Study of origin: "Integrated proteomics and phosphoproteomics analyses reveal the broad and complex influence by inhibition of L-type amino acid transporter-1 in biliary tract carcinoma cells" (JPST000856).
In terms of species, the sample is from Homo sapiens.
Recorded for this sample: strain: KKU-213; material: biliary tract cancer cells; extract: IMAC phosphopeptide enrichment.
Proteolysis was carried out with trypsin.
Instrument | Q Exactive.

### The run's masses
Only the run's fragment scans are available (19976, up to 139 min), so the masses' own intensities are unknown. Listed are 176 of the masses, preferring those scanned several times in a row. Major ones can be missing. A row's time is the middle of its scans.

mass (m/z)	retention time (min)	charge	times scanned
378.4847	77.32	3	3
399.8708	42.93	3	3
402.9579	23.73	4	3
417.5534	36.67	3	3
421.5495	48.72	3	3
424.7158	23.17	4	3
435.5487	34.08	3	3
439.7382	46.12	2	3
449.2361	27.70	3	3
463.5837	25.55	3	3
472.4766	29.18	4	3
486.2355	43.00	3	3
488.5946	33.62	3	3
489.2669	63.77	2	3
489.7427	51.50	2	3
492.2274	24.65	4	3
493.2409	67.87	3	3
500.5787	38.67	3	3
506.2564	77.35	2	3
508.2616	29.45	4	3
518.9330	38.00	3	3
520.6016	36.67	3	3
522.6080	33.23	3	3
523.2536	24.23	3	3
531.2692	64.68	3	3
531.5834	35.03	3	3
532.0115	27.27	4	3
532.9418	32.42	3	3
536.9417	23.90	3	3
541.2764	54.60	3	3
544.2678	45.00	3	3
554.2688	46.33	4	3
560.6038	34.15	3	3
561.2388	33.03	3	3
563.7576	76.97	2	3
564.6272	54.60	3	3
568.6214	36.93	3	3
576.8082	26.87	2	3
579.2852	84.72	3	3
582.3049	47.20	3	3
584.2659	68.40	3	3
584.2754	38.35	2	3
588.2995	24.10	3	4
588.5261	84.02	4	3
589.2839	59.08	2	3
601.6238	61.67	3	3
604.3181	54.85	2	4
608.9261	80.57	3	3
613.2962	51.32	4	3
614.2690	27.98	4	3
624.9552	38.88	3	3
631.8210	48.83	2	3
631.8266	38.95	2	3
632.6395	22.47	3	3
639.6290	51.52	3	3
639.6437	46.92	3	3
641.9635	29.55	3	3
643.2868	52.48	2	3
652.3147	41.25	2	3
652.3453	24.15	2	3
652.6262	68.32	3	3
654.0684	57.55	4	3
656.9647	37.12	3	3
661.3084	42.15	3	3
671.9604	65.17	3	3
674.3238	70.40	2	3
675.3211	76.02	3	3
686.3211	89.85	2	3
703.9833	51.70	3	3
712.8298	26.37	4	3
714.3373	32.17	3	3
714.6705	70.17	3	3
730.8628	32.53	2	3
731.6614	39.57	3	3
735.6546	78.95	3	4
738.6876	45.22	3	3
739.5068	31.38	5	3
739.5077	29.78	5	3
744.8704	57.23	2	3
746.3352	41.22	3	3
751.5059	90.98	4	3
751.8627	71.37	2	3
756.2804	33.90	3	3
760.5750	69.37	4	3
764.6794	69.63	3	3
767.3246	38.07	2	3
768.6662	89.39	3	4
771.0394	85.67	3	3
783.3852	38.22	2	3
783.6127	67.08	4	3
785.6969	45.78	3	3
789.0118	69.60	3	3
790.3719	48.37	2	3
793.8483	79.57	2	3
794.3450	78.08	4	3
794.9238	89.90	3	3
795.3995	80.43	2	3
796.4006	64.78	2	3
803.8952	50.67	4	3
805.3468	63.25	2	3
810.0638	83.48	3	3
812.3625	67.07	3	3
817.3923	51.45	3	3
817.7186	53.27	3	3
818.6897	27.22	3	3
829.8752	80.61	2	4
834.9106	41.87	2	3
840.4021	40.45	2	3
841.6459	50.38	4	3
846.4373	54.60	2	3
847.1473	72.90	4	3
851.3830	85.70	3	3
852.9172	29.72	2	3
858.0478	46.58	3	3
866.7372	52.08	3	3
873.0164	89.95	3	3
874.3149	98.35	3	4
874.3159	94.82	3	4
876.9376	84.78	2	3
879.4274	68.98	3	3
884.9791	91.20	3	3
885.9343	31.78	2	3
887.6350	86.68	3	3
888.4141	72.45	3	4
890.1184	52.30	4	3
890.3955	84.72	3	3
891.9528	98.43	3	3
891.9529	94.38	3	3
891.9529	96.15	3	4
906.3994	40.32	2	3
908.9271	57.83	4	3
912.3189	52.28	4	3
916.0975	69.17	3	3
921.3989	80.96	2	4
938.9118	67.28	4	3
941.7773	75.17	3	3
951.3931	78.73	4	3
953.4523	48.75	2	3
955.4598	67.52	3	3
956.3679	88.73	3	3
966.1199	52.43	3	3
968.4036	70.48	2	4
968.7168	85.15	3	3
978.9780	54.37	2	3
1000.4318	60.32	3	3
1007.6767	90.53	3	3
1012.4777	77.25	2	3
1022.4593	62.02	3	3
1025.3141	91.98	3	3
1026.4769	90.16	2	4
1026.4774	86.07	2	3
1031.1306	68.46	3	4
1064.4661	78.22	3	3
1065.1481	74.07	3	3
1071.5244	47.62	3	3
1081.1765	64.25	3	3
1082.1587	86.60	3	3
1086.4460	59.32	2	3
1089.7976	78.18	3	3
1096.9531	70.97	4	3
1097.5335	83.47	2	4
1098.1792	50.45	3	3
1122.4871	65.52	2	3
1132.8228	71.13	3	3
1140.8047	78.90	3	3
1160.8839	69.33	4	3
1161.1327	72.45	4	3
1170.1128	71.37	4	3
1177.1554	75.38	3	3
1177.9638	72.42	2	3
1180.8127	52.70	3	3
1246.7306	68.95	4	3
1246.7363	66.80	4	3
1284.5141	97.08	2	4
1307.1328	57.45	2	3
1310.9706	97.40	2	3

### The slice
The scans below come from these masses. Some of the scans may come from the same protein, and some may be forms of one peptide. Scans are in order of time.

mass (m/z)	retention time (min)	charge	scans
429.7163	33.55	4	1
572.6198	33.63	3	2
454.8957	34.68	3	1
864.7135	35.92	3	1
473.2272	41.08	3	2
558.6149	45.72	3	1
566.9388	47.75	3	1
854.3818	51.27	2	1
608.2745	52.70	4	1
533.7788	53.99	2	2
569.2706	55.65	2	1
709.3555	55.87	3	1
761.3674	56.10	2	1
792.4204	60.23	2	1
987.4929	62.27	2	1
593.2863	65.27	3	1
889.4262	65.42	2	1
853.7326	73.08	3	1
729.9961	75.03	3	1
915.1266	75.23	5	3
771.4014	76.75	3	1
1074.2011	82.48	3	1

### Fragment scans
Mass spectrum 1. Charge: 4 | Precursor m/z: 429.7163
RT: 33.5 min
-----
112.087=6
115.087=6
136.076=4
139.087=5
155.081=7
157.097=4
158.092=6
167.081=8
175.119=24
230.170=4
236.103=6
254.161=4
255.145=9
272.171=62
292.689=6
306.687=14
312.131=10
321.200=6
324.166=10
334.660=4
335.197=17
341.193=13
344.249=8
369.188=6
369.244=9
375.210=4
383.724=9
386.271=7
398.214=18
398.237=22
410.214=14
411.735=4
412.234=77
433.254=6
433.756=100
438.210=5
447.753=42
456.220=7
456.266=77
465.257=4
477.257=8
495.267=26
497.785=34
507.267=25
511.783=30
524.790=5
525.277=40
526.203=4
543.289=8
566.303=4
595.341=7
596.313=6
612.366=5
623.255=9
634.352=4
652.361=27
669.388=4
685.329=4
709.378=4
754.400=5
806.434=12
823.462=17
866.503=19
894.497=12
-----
Peak identities: {"175.119": "y1+", "272.171": "y2+", "526.203": "y4+", "623.255": "y5+", "312.131": "y5++", "386.271": "b1+", "612.366": "b3+", "306.687": "b3++", "669.388": "b4+", "335.197": "b4++", "383.724": "b5++", "823.462": "b6+", "412.234": "b6++", "894.497": "b7+", "447.753": "b7++", "511.783": "b8++", "158.092": "y1-NH3+", "254.161": "y2-H2O+", "255.145": "y2-NH3+", "341.193": "y3-H3PO4+", "525.277": "y5-H3PO4+", "596.313": "y6-H3PO4+", "595.341": "b3-NH3+", "652.361": "b4-NH3+", "375.210": "b5-NH3++", "806.434": "b6-NH3+", "866.503": "a7+", "155.081": "int. GP", "112.087": "immonium R-NH3", "230.170": "tag ion"}
Ranking:
- [TMT6plex]-RPEGPGAQAPSS[Phospho]PR: 0.98
From: Alpha-taxilin (TXLNA, P40222)

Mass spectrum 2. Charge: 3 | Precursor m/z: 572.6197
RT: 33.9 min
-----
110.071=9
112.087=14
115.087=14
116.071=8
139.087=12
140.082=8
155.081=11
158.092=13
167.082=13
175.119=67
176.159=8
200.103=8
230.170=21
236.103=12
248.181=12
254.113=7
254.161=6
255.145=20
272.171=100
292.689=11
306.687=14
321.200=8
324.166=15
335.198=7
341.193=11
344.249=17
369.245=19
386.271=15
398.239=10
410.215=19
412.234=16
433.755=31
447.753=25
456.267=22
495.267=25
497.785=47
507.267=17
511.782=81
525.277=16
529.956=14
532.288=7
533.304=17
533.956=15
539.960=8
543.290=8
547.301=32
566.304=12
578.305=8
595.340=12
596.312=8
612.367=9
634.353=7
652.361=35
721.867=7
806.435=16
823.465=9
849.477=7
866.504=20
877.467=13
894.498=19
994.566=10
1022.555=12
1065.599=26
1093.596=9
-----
The same neutral mass as scan 1, in a different charge state and at about the same time. Shared peaks include that scan's b4++, b6+, b6++, b7+, b7++, b8++, y1+ and y2+.
Peak identities: {"175.119": "y1+", "272.171": "y2+", "386.271": "b1+", "612.367": "b3+", "306.687": "b3++", "335.198": "b4++", "823.465": "b6+", "412.234": "b6++", "894.498": "b7+", "447.753": "b7++", "1022.555": "b8+", "511.782": "b8++", "1093.596": "b9+", "547.301": "b9++", "158.092": "y1-NH3+", "254.161": "y2-H2O+", "255.145": "y2-NH3+", "341.193": "y3-H3PO4+", "525.277": "y5-H3PO4+", "596.312": "y6-H3PO4+", "595.340": "b3-NH3+", "652.361": "b4-NH3+", "806.435": "b6-NH3+", "877.467": "b7-NH3+", "866.504": "a7+", "994.566": "a8+", "1065.599": "a9+", "539.960": "prec-H3PO4+++", "155.081": "int. GP", "200.103": "int. AQ", "112.087": "immonium R-NH3", "230.170": "tag ion"}
Ranking:
- [TMT6plex]-RPEGPGAQAPSS[Phospho]PR: 0.98
From: Alpha-taxilin (TXLNA, P40222)

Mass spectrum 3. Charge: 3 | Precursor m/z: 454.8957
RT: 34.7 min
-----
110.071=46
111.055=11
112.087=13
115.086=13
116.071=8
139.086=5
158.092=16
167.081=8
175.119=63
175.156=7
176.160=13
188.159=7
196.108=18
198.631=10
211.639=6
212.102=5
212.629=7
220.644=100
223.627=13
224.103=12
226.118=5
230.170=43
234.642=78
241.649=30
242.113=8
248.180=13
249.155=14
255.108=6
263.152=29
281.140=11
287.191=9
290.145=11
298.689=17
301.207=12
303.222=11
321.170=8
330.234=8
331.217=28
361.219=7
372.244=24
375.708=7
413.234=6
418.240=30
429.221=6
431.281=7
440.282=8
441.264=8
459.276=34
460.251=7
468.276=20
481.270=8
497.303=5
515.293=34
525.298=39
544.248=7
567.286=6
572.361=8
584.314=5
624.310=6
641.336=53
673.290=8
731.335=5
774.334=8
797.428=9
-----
Peak identities: {"175.119": "y1+", "361.219": "y3+", "418.240": "y4+", "515.293": "y5+", "331.217": "b1+", "468.276": "b2+", "234.642": "b2++", "525.298": "b3+", "263.152": "b3++", "158.092": "y1-NH3+", "584.314": "y6-H3PO4+", "641.336": "y7-H3PO4+", "321.170": "y7-H3PO4++", "797.428": "y9-H3PO4+", "375.708": "b6-H3PO4++", "303.222": "a1+", "440.282": "a2+", "497.303": "a3+", "224.103": "int. PGS-H2O", "242.113": "int. PGS", "110.071": "immonium H", "112.087": "immonium R-NH3", "230.170": "tag ion"}
Ranking:
- [TMT6plex]-THGVGS[Phospho]PGSVR: 0.99
From: Protein tyrosine phosphatase domain-containing protein 1 (PTPDC1, A2A3K4)

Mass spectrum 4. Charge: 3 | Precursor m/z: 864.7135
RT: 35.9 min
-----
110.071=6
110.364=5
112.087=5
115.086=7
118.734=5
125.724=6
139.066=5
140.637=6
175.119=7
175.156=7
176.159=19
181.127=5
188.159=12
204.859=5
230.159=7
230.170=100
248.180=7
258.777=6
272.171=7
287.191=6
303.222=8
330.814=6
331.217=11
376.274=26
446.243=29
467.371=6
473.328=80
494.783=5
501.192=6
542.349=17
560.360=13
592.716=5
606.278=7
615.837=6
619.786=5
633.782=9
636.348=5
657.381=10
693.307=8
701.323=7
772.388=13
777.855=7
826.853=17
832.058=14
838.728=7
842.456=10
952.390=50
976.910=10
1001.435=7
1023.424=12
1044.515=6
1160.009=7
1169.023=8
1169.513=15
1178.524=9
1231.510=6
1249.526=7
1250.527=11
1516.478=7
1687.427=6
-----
Peak identities: {"376.274": "y1+", "473.328": "y2+", "331.217": "b1+", "446.243": "b2+", "606.278": "b3+", "693.307": "b4+", "952.390": "b7+", "1023.424": "b8+", "633.782": "b10++", "826.853": "b14++", "976.910": "b17++", "542.349": "y3-H3PO4+", "657.381": "y4-H3PO4+", "842.456": "y6-H3PO4+", "1044.515": "y8-H3PO4+", "1249.526": "b10-NH3+", "303.222": "a1+", "832.058": "prec-H3PO4+++", "501.192": "int. PSSDN", "112.087": "immonium R-NH3", "230.170": "tag ion"}
Ranking:
- [TMT6plex]-TDC[Carbamidomethyl]SSGDASRPSSDNADS[Phospho]PK[TMT6plex]: 0.99
From: Rho guanine nucleotide exchange factor 12 (ARHGEF12, Q9NZN5)

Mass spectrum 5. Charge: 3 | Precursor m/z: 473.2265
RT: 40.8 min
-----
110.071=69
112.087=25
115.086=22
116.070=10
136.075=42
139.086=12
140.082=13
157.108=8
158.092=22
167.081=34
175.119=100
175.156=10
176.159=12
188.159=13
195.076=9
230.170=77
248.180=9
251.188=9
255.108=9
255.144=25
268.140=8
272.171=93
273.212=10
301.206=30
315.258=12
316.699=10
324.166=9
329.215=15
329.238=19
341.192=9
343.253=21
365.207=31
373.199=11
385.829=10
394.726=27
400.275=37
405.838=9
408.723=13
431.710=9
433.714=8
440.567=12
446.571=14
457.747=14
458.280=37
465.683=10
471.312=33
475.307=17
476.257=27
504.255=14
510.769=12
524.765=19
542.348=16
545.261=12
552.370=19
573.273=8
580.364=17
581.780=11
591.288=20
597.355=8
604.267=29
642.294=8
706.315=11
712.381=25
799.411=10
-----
Peak identities: {"175.119": "y1+", "272.171": "y2+", "343.253": "b1+", "458.280": "b2+", "365.207": "b4++", "408.723": "b5++", "157.108": "y1-H2O+", "158.092": "y1-NH3+", "255.144": "y2-NH3+", "341.192": "y3-H3PO4+", "504.255": "y4-H3PO4+", "591.288": "y5-H3PO4+", "706.315": "y6-H3PO4+", "431.710": "y7-H3PO4++", "597.355": "b3-NH3+", "712.381": "b4-NH3+", "799.411": "b5-NH3+", "524.765": "b7-H3PO4++", "315.258": "a1+", "440.567": "prec-H3PO4+++", "112.087": "immonium R-NH3", "136.075": "immonium Y", "230.170": "tag ion"}
Ranking:
- [TMT6plex]-IDRDSYS[Phospho]PR: 0.99
From: Protein SCAF11 (SCAF11, Q99590)

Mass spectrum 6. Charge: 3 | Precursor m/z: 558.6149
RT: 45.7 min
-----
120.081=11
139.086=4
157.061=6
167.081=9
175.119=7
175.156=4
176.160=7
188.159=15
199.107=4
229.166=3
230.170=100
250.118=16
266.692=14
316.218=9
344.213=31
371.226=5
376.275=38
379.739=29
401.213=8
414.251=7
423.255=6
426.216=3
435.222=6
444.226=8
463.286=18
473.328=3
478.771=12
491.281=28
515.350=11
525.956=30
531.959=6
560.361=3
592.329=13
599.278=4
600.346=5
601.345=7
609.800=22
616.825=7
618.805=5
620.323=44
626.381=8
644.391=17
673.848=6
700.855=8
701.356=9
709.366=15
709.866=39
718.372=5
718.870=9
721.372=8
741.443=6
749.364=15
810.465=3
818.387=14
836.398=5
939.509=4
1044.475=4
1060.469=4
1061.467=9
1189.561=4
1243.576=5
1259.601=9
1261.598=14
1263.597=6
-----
Peak identities: {"376.275": "y1+", "266.692": "y2++", "379.739": "y4++", "344.213": "b1+", "491.281": "b2+", "620.323": "b3+", "749.364": "b4+", "515.350": "y2-NH3+", "644.391": "y3-NH3+", "741.443": "y4-NH3+", "371.226": "y4-NH3++", "414.251": "y5-H3PO4++", "478.771": "y6-H3PO4++", "616.825": "y8-H3PO4++", "818.387": "b5-H3PO4+", "1044.475": "b7-H3PO4+", "316.218": "a1+", "463.286": "a2+", "592.329": "a3+", "721.372": "a4+", "525.956": "prec-H3PO4+++", "120.081": "immonium F", "230.170": "tag ion"}
Ranking:
- [TMT6plex]-NFEES[Phospho]PERK[TMT6plex]: 0.99
From: Protein lin-54 homolog (LIN54, Q6MZP7)

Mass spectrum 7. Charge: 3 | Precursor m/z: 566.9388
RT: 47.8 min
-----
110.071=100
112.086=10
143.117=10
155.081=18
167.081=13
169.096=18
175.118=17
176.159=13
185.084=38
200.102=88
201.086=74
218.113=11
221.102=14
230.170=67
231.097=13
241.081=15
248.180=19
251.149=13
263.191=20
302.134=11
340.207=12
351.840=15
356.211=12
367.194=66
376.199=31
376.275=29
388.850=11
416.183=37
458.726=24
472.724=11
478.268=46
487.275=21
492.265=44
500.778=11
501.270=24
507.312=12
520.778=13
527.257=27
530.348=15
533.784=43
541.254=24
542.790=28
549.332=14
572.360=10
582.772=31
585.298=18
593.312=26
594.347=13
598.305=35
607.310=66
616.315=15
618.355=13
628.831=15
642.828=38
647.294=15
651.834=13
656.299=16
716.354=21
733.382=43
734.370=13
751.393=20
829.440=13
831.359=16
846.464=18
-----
Peak identities: {"218.113": "y2+", "549.332": "b2+", "831.359": "b4+", "416.183": "b4++", "472.724": "b5++", "541.254": "b6++", "656.299": "b8++", "200.102": "y2-H2O+", "201.086": "y2-NH3+", "618.355": "b3-H3PO4+", "733.382": "b4-H3PO4+", "367.194": "b4-H3PO4++", "846.464": "b5-H3PO4+", "492.265": "b6-H3PO4++", "542.790": "b7-H3PO4++", "582.772": "b7-H2O++", "607.310": "b8-H3PO4++", "647.294": "b8-H2O++", "642.828": "b9-H3PO4++", "231.097": "int. TE", "251.149": "int. IH", "302.134": "int. TEA", "110.071": "immonium H", "112.086": "immonium R-NH3", "230.170": "tag ion"}
Ranking:
- [TMT6plex]-YRS[Phospho]DIHTEAVQA: 0.99
From: Disco-interacting protein 2 homolog B (DIP2B, Q9P265)

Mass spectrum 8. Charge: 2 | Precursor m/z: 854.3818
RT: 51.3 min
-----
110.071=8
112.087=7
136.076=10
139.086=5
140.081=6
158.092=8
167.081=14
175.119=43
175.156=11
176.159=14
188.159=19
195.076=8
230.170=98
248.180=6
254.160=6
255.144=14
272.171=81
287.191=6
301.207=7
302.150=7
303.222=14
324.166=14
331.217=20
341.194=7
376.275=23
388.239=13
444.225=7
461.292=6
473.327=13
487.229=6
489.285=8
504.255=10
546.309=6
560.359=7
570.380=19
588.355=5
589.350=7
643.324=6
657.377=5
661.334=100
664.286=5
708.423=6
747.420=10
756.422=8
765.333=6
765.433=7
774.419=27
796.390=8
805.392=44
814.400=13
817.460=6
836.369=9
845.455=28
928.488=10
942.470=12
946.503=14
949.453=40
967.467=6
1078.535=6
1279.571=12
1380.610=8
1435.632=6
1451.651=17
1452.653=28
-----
Peak identities: {"175.119": "y1+", "272.171": "y2+", "331.217": "b1+", "388.239": "b2+", "489.285": "b3+", "546.309": "b4+", "661.334": "b5+", "774.419": "b6+", "845.455": "b7+", "946.503": "b8+", "158.092": "y1-NH3+", "254.160": "y2-H2O+", "255.144": "y2-NH3+", "341.194": "y3-H3PO4+", "504.255": "y4-H3PO4+", "664.286": "y5-H3PO4+", "765.333": "y6-H3PO4+", "836.369": "y7-H3PO4+", "949.453": "y8-H3PO4+", "1279.571": "y12-H3PO4+", "643.324": "b5-H2O+", "928.488": "b8-H2O+", "303.222": "a1+", "461.292": "a3+", "817.460": "a7+", "805.392": "prec-H3PO4++", "112.087": "immonium R-NH3", "136.076": "immonium Y", "230.170": "tag ion"}
Ranking:
- [TMT6plex]-TGTGDIATC[Carbamidomethyl]YS[Phospho]PR: 0.99
From: Rho guanine nucleotide exchange factor 12 (ARHGEF12, Q9NZN5)

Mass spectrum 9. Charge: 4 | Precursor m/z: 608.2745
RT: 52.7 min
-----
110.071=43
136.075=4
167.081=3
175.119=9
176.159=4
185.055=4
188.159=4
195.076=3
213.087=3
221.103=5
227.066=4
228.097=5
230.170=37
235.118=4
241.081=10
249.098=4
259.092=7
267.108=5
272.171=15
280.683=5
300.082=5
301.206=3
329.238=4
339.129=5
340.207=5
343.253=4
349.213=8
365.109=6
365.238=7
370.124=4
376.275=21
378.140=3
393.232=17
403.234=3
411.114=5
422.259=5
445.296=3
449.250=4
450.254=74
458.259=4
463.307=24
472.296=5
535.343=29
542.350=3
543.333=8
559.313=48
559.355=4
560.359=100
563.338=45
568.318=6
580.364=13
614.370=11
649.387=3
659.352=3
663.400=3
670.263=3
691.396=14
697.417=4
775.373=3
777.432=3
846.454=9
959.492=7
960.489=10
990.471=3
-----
Peak identities: {"376.275": "y1+", "463.307": "y2+", "560.359": "y3+", "280.683": "y3++", "697.417": "y4+", "349.213": "y4++", "393.232": "b1+", "450.254": "b2+", "563.338": "b3+", "691.396": "b4+", "445.296": "y2-H2O+", "542.350": "y3-H2O+", "543.333": "y3-NH3+", "272.171": "y3-NH3++", "340.207": "y4-H2O++", "990.471": "b7-H3PO4+", "365.238": "a1+", "422.259": "a2+", "535.343": "a3+", "663.400": "a4+", "235.118": "int. HP", "241.081": "int. EE-H2O", "249.098": "int. EH-H2O", "259.092": "int. EE", "267.108": "int. EH", "110.071": "immonium H", "136.075": "immonium Y", "230.170": "tag ion"}
Ranking:
- [TMT6plex]-YGLQDS[Phospho]DEEEEEHPSK[TMT6plex]: 0.99
From: Nuclear pore complex protein Nup98-Nup96 (NUP98, P52948)

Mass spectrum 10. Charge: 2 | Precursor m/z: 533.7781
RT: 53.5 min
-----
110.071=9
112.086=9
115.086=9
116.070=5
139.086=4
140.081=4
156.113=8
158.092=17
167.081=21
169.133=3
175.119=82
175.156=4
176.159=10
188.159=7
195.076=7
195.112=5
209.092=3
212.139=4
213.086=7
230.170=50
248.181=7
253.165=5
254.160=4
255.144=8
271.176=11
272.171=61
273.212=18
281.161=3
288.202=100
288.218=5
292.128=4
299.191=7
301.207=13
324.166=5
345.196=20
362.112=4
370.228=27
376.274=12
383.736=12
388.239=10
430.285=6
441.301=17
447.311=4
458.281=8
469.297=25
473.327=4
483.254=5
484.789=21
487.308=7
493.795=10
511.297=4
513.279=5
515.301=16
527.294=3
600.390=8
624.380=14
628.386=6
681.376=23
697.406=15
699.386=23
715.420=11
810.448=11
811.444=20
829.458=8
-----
Peak identities: {"175.119": "y1+", "272.171": "y2+", "345.196": "b1+", "458.281": "b2+", "515.301": "b3+", "628.386": "b4+", "158.092": "y1-NH3+", "254.160": "y2-H2O+", "255.144": "y2-NH3+", "511.297": "y5-H3PO4+", "624.380": "y6-H3PO4+", "697.406": "b5-H3PO4+", "430.285": "a2+", "487.308": "a3+", "600.390": "a4+", "484.789": "prec-H3PO4++", "112.086": "immonium R-NH3", "230.170": "tag ion"}
Ranking:
- [TMT6plex]-DIGLS[Phospho]PR: 0.99
From: Disco-interacting protein 2 homolog B (DIP2B, Q9P265)

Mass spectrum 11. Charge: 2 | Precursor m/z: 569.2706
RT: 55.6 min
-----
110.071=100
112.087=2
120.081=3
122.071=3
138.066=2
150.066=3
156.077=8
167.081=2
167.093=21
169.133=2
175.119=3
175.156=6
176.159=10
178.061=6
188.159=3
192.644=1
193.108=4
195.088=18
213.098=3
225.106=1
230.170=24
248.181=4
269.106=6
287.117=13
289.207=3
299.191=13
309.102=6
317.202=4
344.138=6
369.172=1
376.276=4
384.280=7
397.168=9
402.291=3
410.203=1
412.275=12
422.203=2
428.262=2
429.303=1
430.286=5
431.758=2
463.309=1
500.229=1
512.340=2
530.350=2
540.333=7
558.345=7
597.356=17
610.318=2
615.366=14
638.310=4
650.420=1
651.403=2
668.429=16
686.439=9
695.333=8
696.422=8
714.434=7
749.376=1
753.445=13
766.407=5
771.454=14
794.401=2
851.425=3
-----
Peak identities: {"287.117": "y2+", "344.138": "y3+", "500.229": "y5+", "397.168": "b1+", "638.310": "b3+", "695.333": "b4+", "794.401": "b5+", "851.425": "b6+", "269.106": "y2-H2O+", "412.275": "b2-H3PO4+", "540.333": "b3-H3PO4+", "597.356": "b4-H3PO4+", "696.422": "b5-H3PO4+", "753.445": "b6-H3PO4+", "369.172": "a1+", "610.318": "a3+", "766.407": "a5+", "167.093": "int. GH-CO", "195.088": "int. GH", "110.071": "immonium H", "230.170": "tag ion"}
Ranking:
- [TMT6plex]-S[Phospho]IQGVGHM: 0.99
From: Inositol 1,4,5-trisphosphate-gated calcium channel ITPR3 (ITPR3, Q14573)

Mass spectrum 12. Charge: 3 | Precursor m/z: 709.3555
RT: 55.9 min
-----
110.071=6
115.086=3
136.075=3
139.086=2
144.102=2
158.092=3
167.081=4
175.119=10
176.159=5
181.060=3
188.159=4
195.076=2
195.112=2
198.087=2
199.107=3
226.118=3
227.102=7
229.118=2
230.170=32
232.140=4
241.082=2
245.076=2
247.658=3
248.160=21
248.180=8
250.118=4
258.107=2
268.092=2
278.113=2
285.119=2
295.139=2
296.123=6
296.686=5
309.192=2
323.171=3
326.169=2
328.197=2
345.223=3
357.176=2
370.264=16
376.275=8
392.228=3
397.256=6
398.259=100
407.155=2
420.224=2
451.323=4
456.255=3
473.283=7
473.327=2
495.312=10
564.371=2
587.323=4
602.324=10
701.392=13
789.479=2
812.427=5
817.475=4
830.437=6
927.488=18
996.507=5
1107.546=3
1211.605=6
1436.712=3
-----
Peak identities: {"175.119": "y1+", "232.140": "y2+", "345.223": "y3+", "473.283": "y4+", "602.324": "y5+", "701.392": "y6+", "830.437": "y7+", "927.488": "y8+", "398.259": "b2+", "495.312": "b3+", "817.475": "b6+", "158.092": "y1-NH3+", "328.197": "y3-NH3+", "456.255": "y4-NH3+", "812.427": "y7-H2O+", "996.507": "y9-H3PO4+", "1211.605": "y11-H3PO4+", "1436.712": "y13-H3PO4+", "370.264": "a2+", "789.479": "a6+", "195.112": "int. PP", "199.107": "int. PE-CO", "226.118": "int. PQ", "227.102": "int. PE", "229.118": "int. EV", "258.107": "int. EQ", "323.171": "int. PPQ", "326.169": "int. PEV", "357.176": "int. VEQ", "420.224": "int. PPPQ", "230.170": "tag ion"}
Ranking:
- [TMT6plex]-PAPPPQSQS[Phospho]PEVEQLGR: 0.95
From: Nuclear pore complex protein Nup98-Nup96 (NUP98, P52948)

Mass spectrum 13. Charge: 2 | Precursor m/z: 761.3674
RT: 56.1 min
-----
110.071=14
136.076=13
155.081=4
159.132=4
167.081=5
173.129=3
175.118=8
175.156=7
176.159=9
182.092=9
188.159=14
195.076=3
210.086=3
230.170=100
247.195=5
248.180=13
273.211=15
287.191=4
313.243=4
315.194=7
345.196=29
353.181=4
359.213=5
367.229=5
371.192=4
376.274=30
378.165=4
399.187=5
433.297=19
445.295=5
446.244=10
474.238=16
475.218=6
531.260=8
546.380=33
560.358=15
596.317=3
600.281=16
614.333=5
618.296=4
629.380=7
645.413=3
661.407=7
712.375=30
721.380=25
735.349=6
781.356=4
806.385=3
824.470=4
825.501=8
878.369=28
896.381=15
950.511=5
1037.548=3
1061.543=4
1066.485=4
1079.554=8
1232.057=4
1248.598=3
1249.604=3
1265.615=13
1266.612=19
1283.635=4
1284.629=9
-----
Peak identities: {"376.274": "y1+", "433.297": "y2+", "546.380": "y3+", "661.407": "y4+", "824.470": "y5+", "345.196": "b1+", "474.238": "b2+", "531.260": "b3+", "950.511": "y7-H3PO4+", "1079.554": "y8-H3PO4+", "600.281": "b4-H3PO4+", "878.369": "b6-H3PO4+", "446.244": "a2+", "712.375": "prec-H3PO4++", "136.076": "immonium Y", "230.170": "tag ion"}
Ranking:
- [TMT6plex]-DEGS[Phospho]YDLGK[TMT6plex]: 0.99
From: Syndecan-4 (SDC4, P31431)

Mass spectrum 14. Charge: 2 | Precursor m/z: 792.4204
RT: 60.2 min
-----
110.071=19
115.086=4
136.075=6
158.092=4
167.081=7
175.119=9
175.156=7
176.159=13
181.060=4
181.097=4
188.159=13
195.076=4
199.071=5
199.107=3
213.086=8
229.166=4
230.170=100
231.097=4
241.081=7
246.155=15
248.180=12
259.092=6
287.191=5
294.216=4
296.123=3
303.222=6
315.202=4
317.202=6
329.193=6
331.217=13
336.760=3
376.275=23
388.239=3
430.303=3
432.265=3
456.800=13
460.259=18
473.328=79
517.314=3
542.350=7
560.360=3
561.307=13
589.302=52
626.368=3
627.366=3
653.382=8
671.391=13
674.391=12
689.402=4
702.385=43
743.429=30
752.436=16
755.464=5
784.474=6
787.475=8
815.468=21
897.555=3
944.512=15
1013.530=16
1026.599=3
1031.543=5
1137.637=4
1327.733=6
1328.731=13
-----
Peak identities: {"376.275": "y1+", "473.328": "y2+", "331.217": "b1+", "460.259": "b2+", "589.302": "b3+", "702.385": "b4+", "815.468": "b5+", "944.512": "b6+", "542.350": "y3-H3PO4+", "671.391": "y4-H3PO4+", "784.474": "y5-H3PO4+", "897.555": "y6-H3PO4+", "1026.599": "y7-H3PO4+", "1013.530": "b7-H3PO4+", "303.222": "a1+", "432.265": "a2+", "561.307": "a3+", "674.391": "a4+", "787.475": "a5+", "743.429": "prec-H3PO4++", "231.097": "int. EE-CO", "241.081": "int. EE-H2O", "259.092": "int. EE", "230.170": "tag ion"}
Ranking:
- [TMT6plex]-TEELIES[Phospho]PK[TMT6plex]: 0.99
From: Protein SCAF11 (SCAF11, Q99590)

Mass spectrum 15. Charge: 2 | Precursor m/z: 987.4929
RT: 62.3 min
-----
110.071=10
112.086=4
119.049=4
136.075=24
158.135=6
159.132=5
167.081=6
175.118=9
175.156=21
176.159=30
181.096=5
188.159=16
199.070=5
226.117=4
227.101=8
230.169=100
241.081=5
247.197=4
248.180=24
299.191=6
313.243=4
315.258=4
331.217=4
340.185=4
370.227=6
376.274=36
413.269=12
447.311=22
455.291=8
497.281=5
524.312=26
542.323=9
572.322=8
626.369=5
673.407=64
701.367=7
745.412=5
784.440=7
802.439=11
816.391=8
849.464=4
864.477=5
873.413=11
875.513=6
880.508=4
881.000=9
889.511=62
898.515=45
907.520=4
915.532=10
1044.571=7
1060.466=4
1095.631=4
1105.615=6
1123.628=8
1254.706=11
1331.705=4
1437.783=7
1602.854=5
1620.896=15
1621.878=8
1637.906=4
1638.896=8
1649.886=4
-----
Peak identities: {"376.274": "y1+", "447.311": "y2+", "673.407": "y4+", "802.439": "y5+", "915.532": "y6+", "1044.571": "y7+", "1254.706": "y9+", "784.440": "y5-H2O+", "455.291": "b2-H3PO4+", "340.185": "int. PLE", "112.086": "immonium R-NH3", "230.169": "tag ion"}
Ranking:
- [TMT6plex]-S[Phospho]RS[Phospho]PLELEPEAK[TMT6plex]: 0.99
From: DNA damage-binding protein 2 (DDB2, Q92466)

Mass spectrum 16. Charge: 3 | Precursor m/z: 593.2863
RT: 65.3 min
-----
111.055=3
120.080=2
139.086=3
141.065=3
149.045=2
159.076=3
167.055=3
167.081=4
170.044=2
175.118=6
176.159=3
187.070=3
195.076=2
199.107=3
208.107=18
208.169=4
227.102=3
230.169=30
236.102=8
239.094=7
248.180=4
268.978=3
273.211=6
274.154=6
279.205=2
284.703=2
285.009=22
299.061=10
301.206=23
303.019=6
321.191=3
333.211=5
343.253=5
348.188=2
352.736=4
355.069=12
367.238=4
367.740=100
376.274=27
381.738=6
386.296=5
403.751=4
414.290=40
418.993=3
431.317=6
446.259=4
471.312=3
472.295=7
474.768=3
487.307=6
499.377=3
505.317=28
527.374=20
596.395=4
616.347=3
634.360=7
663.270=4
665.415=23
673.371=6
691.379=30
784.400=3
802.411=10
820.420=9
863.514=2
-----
Peak identities: {"376.274": "y1+", "505.317": "y2+", "634.360": "y3+", "691.379": "y4+", "820.420": "y5+", "301.206": "b1+", "414.290": "b2+", "527.374": "b3+", "487.307": "y2-H2O+", "616.347": "y3-H2O+", "673.371": "y4-H2O+", "802.411": "y5-H2O+", "596.395": "b4-H3PO4+", "273.211": "a1+", "386.296": "a2+", "499.377": "a3+", "230.169": "tag ion"}
Ranking:
- [TMT6plex]-ALLS[Phospho]S[Phospho]PEGEEK[TMT6plex]: 0.99
From: E3 ubiquitin-protein ligase MYCBP2 (MYCBP2, O75592)

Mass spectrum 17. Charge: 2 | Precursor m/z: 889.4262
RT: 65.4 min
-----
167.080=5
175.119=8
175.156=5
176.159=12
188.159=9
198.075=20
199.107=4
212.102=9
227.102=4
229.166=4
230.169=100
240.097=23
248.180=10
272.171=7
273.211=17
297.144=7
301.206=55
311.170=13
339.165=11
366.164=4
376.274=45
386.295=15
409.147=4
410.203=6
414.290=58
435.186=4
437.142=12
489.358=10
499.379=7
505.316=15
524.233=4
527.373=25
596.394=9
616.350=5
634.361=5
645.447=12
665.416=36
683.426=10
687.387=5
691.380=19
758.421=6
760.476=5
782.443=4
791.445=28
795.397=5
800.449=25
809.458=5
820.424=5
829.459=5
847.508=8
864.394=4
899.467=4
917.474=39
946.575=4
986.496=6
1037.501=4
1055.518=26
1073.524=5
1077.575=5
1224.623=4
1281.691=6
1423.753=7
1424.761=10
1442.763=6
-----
The same neutral mass as scan 16, in a different charge state and at about the same time. Shared peaks include that scan's b1+, b2+, b3+, y1+, y2+, y3+, y4+ and y5+.
Peak identities: {"376.274": "y1+", "505.316": "y2+", "634.361": "y3+", "691.380": "y4+", "820.424": "y5+", "917.474": "y6+", "301.206": "b1+", "414.290": "b2+", "527.373": "b3+", "616.350": "y3-H2O+", "899.467": "y6-H2O+", "986.496": "y7-H3PO4+", "596.394": "b4-H3PO4+", "273.211": "a1+", "386.295": "a2+", "499.379": "a3+", "230.169": "tag ion"}
Ranking:
- [TMT6plex]-ALLS[Phospho]S[Phospho]PEGEEK[TMT6plex]: 0.99
From: E3 ubiquitin-protein ligase MYCBP2 (MYCBP2, O75592)

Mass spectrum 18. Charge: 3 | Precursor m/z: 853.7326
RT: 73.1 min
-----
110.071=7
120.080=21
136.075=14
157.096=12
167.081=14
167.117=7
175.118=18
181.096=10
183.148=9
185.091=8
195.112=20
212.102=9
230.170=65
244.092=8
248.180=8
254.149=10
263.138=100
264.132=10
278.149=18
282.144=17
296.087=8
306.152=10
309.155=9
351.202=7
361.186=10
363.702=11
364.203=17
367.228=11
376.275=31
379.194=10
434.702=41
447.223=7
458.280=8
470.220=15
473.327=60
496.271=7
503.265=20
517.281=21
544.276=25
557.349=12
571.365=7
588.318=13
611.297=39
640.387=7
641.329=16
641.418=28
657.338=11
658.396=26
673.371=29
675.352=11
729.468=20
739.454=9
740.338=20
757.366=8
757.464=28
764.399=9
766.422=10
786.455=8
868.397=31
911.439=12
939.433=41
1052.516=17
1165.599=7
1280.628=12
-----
Peak identities: {"263.138": "y2+", "447.223": "y4+", "544.276": "y5+", "641.329": "y6+", "367.228": "b1+", "496.271": "b2+", "611.297": "b3+", "306.152": "b3++", "740.338": "b4+", "868.397": "b5+", "434.702": "b5++", "939.433": "b6+", "470.220": "b6++", "1052.516": "b7+", "1165.599": "b8+", "1280.628": "b9+", "911.439": "a6+", "264.132": "int. PPS-H2O", "282.144": "int. PPS", "379.194": "int. PPPS", "110.071": "immonium H", "120.080": "immonium F", "230.170": "tag ion"}
Ranking:
- [TMT6plex]-HEDEQALLDQNSQT[Phospho]PPPSPF: 0.70
- [TMT6plex]-HEDEQALLDQNS[Phospho]QTPPPSPF: 0.25
From: E3 ubiquitin-protein ligase MYCBP2 (MYCBP2, O75592)

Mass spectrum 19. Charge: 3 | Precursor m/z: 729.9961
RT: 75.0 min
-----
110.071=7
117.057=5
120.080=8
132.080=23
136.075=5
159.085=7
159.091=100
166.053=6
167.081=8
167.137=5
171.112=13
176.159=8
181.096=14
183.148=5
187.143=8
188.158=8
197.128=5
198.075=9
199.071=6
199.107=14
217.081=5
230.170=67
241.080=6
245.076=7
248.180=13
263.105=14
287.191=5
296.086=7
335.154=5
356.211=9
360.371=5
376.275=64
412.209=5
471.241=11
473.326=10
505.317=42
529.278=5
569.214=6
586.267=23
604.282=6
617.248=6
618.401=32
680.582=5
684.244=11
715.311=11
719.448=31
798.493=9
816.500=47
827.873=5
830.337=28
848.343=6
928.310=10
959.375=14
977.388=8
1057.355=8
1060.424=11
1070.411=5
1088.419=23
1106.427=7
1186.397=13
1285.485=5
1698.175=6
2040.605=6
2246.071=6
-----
Peak identities: {"376.275": "y1+", "505.317": "y2+", "618.401": "y3+", "719.448": "y4+", "816.500": "y5+", "287.191": "b1+", "569.214": "b3+", "684.244": "b4+", "928.310": "b6+", "1057.355": "b7+", "1186.397": "b8+", "798.493": "y5-H2O+", "356.211": "b2-H3PO4+", "471.241": "b3-H3PO4+", "586.267": "b4-H3PO4+", "715.311": "b5-H3PO4+", "830.337": "b6-H3PO4+", "959.375": "b7-H3PO4+", "1088.419": "b8-H3PO4+", "171.112": "int. PT-CO", "181.096": "int. PT-H2O", "199.107": "int. PT", "217.081": "int. DE-CO", "245.076": "int. DE", "159.091": "immonium W", "230.170": "tag ion"}
Ranking:
- [TMT6plex]-GS[Phospho]DDEDEEWPTLEK[TMT6plex]: 0.99
From: Bystin (BYSL, Q13895)

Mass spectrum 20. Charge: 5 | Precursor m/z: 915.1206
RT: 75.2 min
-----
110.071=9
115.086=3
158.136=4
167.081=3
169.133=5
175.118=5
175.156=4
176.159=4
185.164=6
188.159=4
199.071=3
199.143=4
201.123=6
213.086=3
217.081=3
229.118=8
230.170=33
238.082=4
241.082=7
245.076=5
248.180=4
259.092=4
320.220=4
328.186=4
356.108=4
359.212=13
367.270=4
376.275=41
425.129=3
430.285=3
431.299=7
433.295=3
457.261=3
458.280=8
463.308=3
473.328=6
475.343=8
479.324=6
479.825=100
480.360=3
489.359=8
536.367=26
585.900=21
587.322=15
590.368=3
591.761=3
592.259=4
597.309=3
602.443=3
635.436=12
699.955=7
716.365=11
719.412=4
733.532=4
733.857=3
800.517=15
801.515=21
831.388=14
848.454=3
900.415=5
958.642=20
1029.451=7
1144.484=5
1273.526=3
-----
Peak identities: -
Ranking: not identified

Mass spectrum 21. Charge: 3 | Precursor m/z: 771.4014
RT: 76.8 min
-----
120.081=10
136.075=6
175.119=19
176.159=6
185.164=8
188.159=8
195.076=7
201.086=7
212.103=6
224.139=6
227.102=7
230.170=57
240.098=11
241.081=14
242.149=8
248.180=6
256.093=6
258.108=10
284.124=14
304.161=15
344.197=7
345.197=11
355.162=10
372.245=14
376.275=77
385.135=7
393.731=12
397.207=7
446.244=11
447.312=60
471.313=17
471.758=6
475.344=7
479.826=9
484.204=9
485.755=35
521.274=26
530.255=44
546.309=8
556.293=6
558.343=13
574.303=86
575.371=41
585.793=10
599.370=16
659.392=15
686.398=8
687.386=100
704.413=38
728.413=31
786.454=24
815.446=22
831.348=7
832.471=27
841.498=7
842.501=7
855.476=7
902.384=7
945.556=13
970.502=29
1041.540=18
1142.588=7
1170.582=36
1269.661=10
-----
Peak identities: {"376.275": "y1+", "447.312": "y2+", "575.371": "y3+", "704.413": "y4+", "832.471": "y5+", "945.556": "y6+", "345.197": "b1+", "446.244": "b2+", "574.303": "b3+", "687.386": "b4+", "786.454": "b5+", "558.343": "y3-NH3+", "686.398": "y4-H2O+", "344.197": "y4-NH3++", "815.446": "y5-NH3+", "556.293": "b3-H2O+", "855.476": "b6-H3PO4+", "970.502": "b7-H3PO4+", "1041.540": "b8-H3PO4+", "1170.582": "b9-H3PO4+", "1269.661": "b10-H3PO4+", "546.309": "a3+", "659.392": "a4+", "201.086": "int. AE", "240.098": "int. QE-H2O", "242.149": "int. QI", "258.108": "int. QE", "230.170": "tag ion"}
Ranking:
- [TMT6plex]-DTQIVS[Phospho]DAEVIQEQAK[TMT6plex]: 0.99
From: Inactive histone-lysine N-methyltransferase 2E (KMT2E, Q8IZD2)

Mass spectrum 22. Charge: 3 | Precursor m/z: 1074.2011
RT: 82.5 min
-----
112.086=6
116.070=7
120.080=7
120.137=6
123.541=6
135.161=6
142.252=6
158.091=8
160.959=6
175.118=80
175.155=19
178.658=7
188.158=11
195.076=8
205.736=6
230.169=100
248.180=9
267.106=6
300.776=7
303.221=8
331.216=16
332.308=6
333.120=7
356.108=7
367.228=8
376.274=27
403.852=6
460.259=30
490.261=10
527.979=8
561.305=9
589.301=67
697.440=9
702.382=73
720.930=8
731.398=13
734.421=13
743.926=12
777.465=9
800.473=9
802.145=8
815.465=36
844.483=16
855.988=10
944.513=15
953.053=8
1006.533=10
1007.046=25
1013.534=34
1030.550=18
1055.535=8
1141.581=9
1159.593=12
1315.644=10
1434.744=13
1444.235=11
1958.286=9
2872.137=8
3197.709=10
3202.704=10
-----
Compared with scan 14, this peptide measures about 1636.76 Da heavier. Shared peaks include that scan's b1+, b2+, b3+, b4+, b5+ and b6+.
Peak identities: {"175.118": "y1+", "490.261": "y4+", "731.398": "y6+", "844.483": "y7+", "1030.550": "y9+", "1159.593": "y10+", "1055.535": "y16++", "331.216": "b1+", "460.259": "b2+", "589.301": "b3+", "702.382": "b4+", "815.465": "b5+", "944.513": "b6+", "158.091": "y1-NH3+", "1141.581": "y10-H2O+", "1315.644": "y12-H3PO4+", "1006.533": "y16-H3PO4++", "1013.534": "b7-H3PO4+", "734.421": "b9-H3PO4++", "303.221": "a1+", "561.305": "a3+", "697.440": "int. PK[TMT6plex]LE", "112.086": "immonium R-NH3", "230.169": "tag ion"}
Ranking:
- [TMT6plex]-TEELIES[Phospho]PK[TMT6plex]LESS[Phospho]EGEIIQTVDR: 0.55
- [TMT6plex]-TEELIES[Phospho]PK[TMT6plex]LES[Phospho]SEGEIIQTVDR: 0.35
From: Protein SCAF11 (SCAF11, Q99590)

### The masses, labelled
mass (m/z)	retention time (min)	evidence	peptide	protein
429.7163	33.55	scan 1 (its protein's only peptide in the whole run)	[TMT6plex]-RPEGPGAQAPSS[Phospho]PR	TXLNA (rests on one peptide)
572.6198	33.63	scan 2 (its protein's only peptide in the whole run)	[TMT6plex]-RPEGPGAQAPSS[Phospho]PR	TXLNA (rests on one peptide)
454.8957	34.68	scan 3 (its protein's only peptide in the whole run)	[TMT6plex]-THGVGS[Phospho]PGSVR	PTPDC1 (rests on one peptide)
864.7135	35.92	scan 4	[TMT6plex]-TDC[Carbamidomethyl]SSGDASRPSSDNADS[Phospho]PK[TMT6plex]	ARHGEF12
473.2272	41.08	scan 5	[TMT6plex]-IDRDSYS[Phospho]PR	SCAF11
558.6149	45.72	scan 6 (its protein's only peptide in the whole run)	[TMT6plex]-NFEES[Phospho]PERK[TMT6plex]	LIN54 (rests on one peptide)
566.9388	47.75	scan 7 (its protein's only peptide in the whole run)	[TMT6plex]-YRS[Phospho]DIHTEAVQA	DIP2B (rests on one peptide)
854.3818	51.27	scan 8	[TMT6plex]-TGTGDIATC[Carbamidomethyl]YS[Phospho]PR	ARHGEF12
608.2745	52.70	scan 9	[TMT6plex]-YGLQDS[Phospho]DEEEEEHPSK[TMT6plex]	NUP98
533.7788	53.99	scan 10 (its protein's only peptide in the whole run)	[TMT6plex]-DIGLS[Phospho]PR	DIP2B (rests on one peptide)
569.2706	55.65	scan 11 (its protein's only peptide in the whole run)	[TMT6plex]-S[Phospho]IQGVGHM	ITPR3 (rests on one peptide)
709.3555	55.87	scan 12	[TMT6plex]-PAPPPQSQS[Phospho]PEVEQLGR	NUP98
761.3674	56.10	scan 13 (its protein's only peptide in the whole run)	[TMT6plex]-DEGS[Phospho]YDLGK[TMT6plex]	SDC4 (rests on one peptide)
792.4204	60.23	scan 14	[TMT6plex]-TEELIES[Phospho]PK[TMT6plex]	SCAF11
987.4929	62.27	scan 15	[TMT6plex]-S[Phospho]RS[Phospho]PLELEPEAK[TMT6plex]	DDB2
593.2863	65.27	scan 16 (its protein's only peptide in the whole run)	[TMT6plex]-ALLS[Phospho]S[Phospho]PEGEEK[TMT6plex]	MYCBP2 (rests on one peptide)
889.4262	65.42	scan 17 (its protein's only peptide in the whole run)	[TMT6plex]-ALLS[Phospho]S[Phospho]PEGEEK[TMT6plex]	MYCBP2 (rests on one peptide)
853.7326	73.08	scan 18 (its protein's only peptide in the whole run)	[TMT6plex]-HEDEQALLDQNSQT[Phospho]PPPSPF (site uncertain)	MYCBP2 (rests on one peptide)
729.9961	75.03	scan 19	[TMT6plex]-GS[Phospho]DDEDEEWPTLEK[TMT6plex]	BYSL
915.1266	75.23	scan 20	unknown	-
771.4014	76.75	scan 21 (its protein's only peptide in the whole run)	[TMT6plex]-DTQIVS[Phospho]DAEVIQEQAK[TMT6plex]	KMT2E (rests on one peptide)
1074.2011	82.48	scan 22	[TMT6plex]-TEELIES[Phospho]PK[TMT6plex]LESS[Phospho]EGEIIQTVDR (site uncertain)	SCAF11

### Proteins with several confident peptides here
- Scans 4 and 8: 2 peptides of Rho guanine nucleotide exchange factor 12 (ARHGEF12, Q9NZN5). These scans cover residues 292-311 and 1317-1329 of its 1544 residues.
- Scans 5, 14 and 22: 3 peptides of Protein SCAF11 (SCAF11, Q99590). These scans cover residues 602-624 and 957-965 of its 1463 residues.
- Scans 7 and 10: 2 peptides of Disco-interacting protein 2 homolog B (DIP2B, Q9P265). These scans cover residues 98-109 and 1304-1310 of its 1576 residues.
- Scans 9 and 12: 2 peptides of Nuclear pore complex protein Nup98-Nup96 (NUP98, P52948). These scans cover residues 883-898 and 926-942 of its 1817 residues.
- Scans 16, 17 and 18: 2 peptides of E3 ubiquitin-protein ligase MYCBP2 (MYCBP2, O75592). These scans cover residues 2670-2689 and 3928-3938 of its 4678 residues.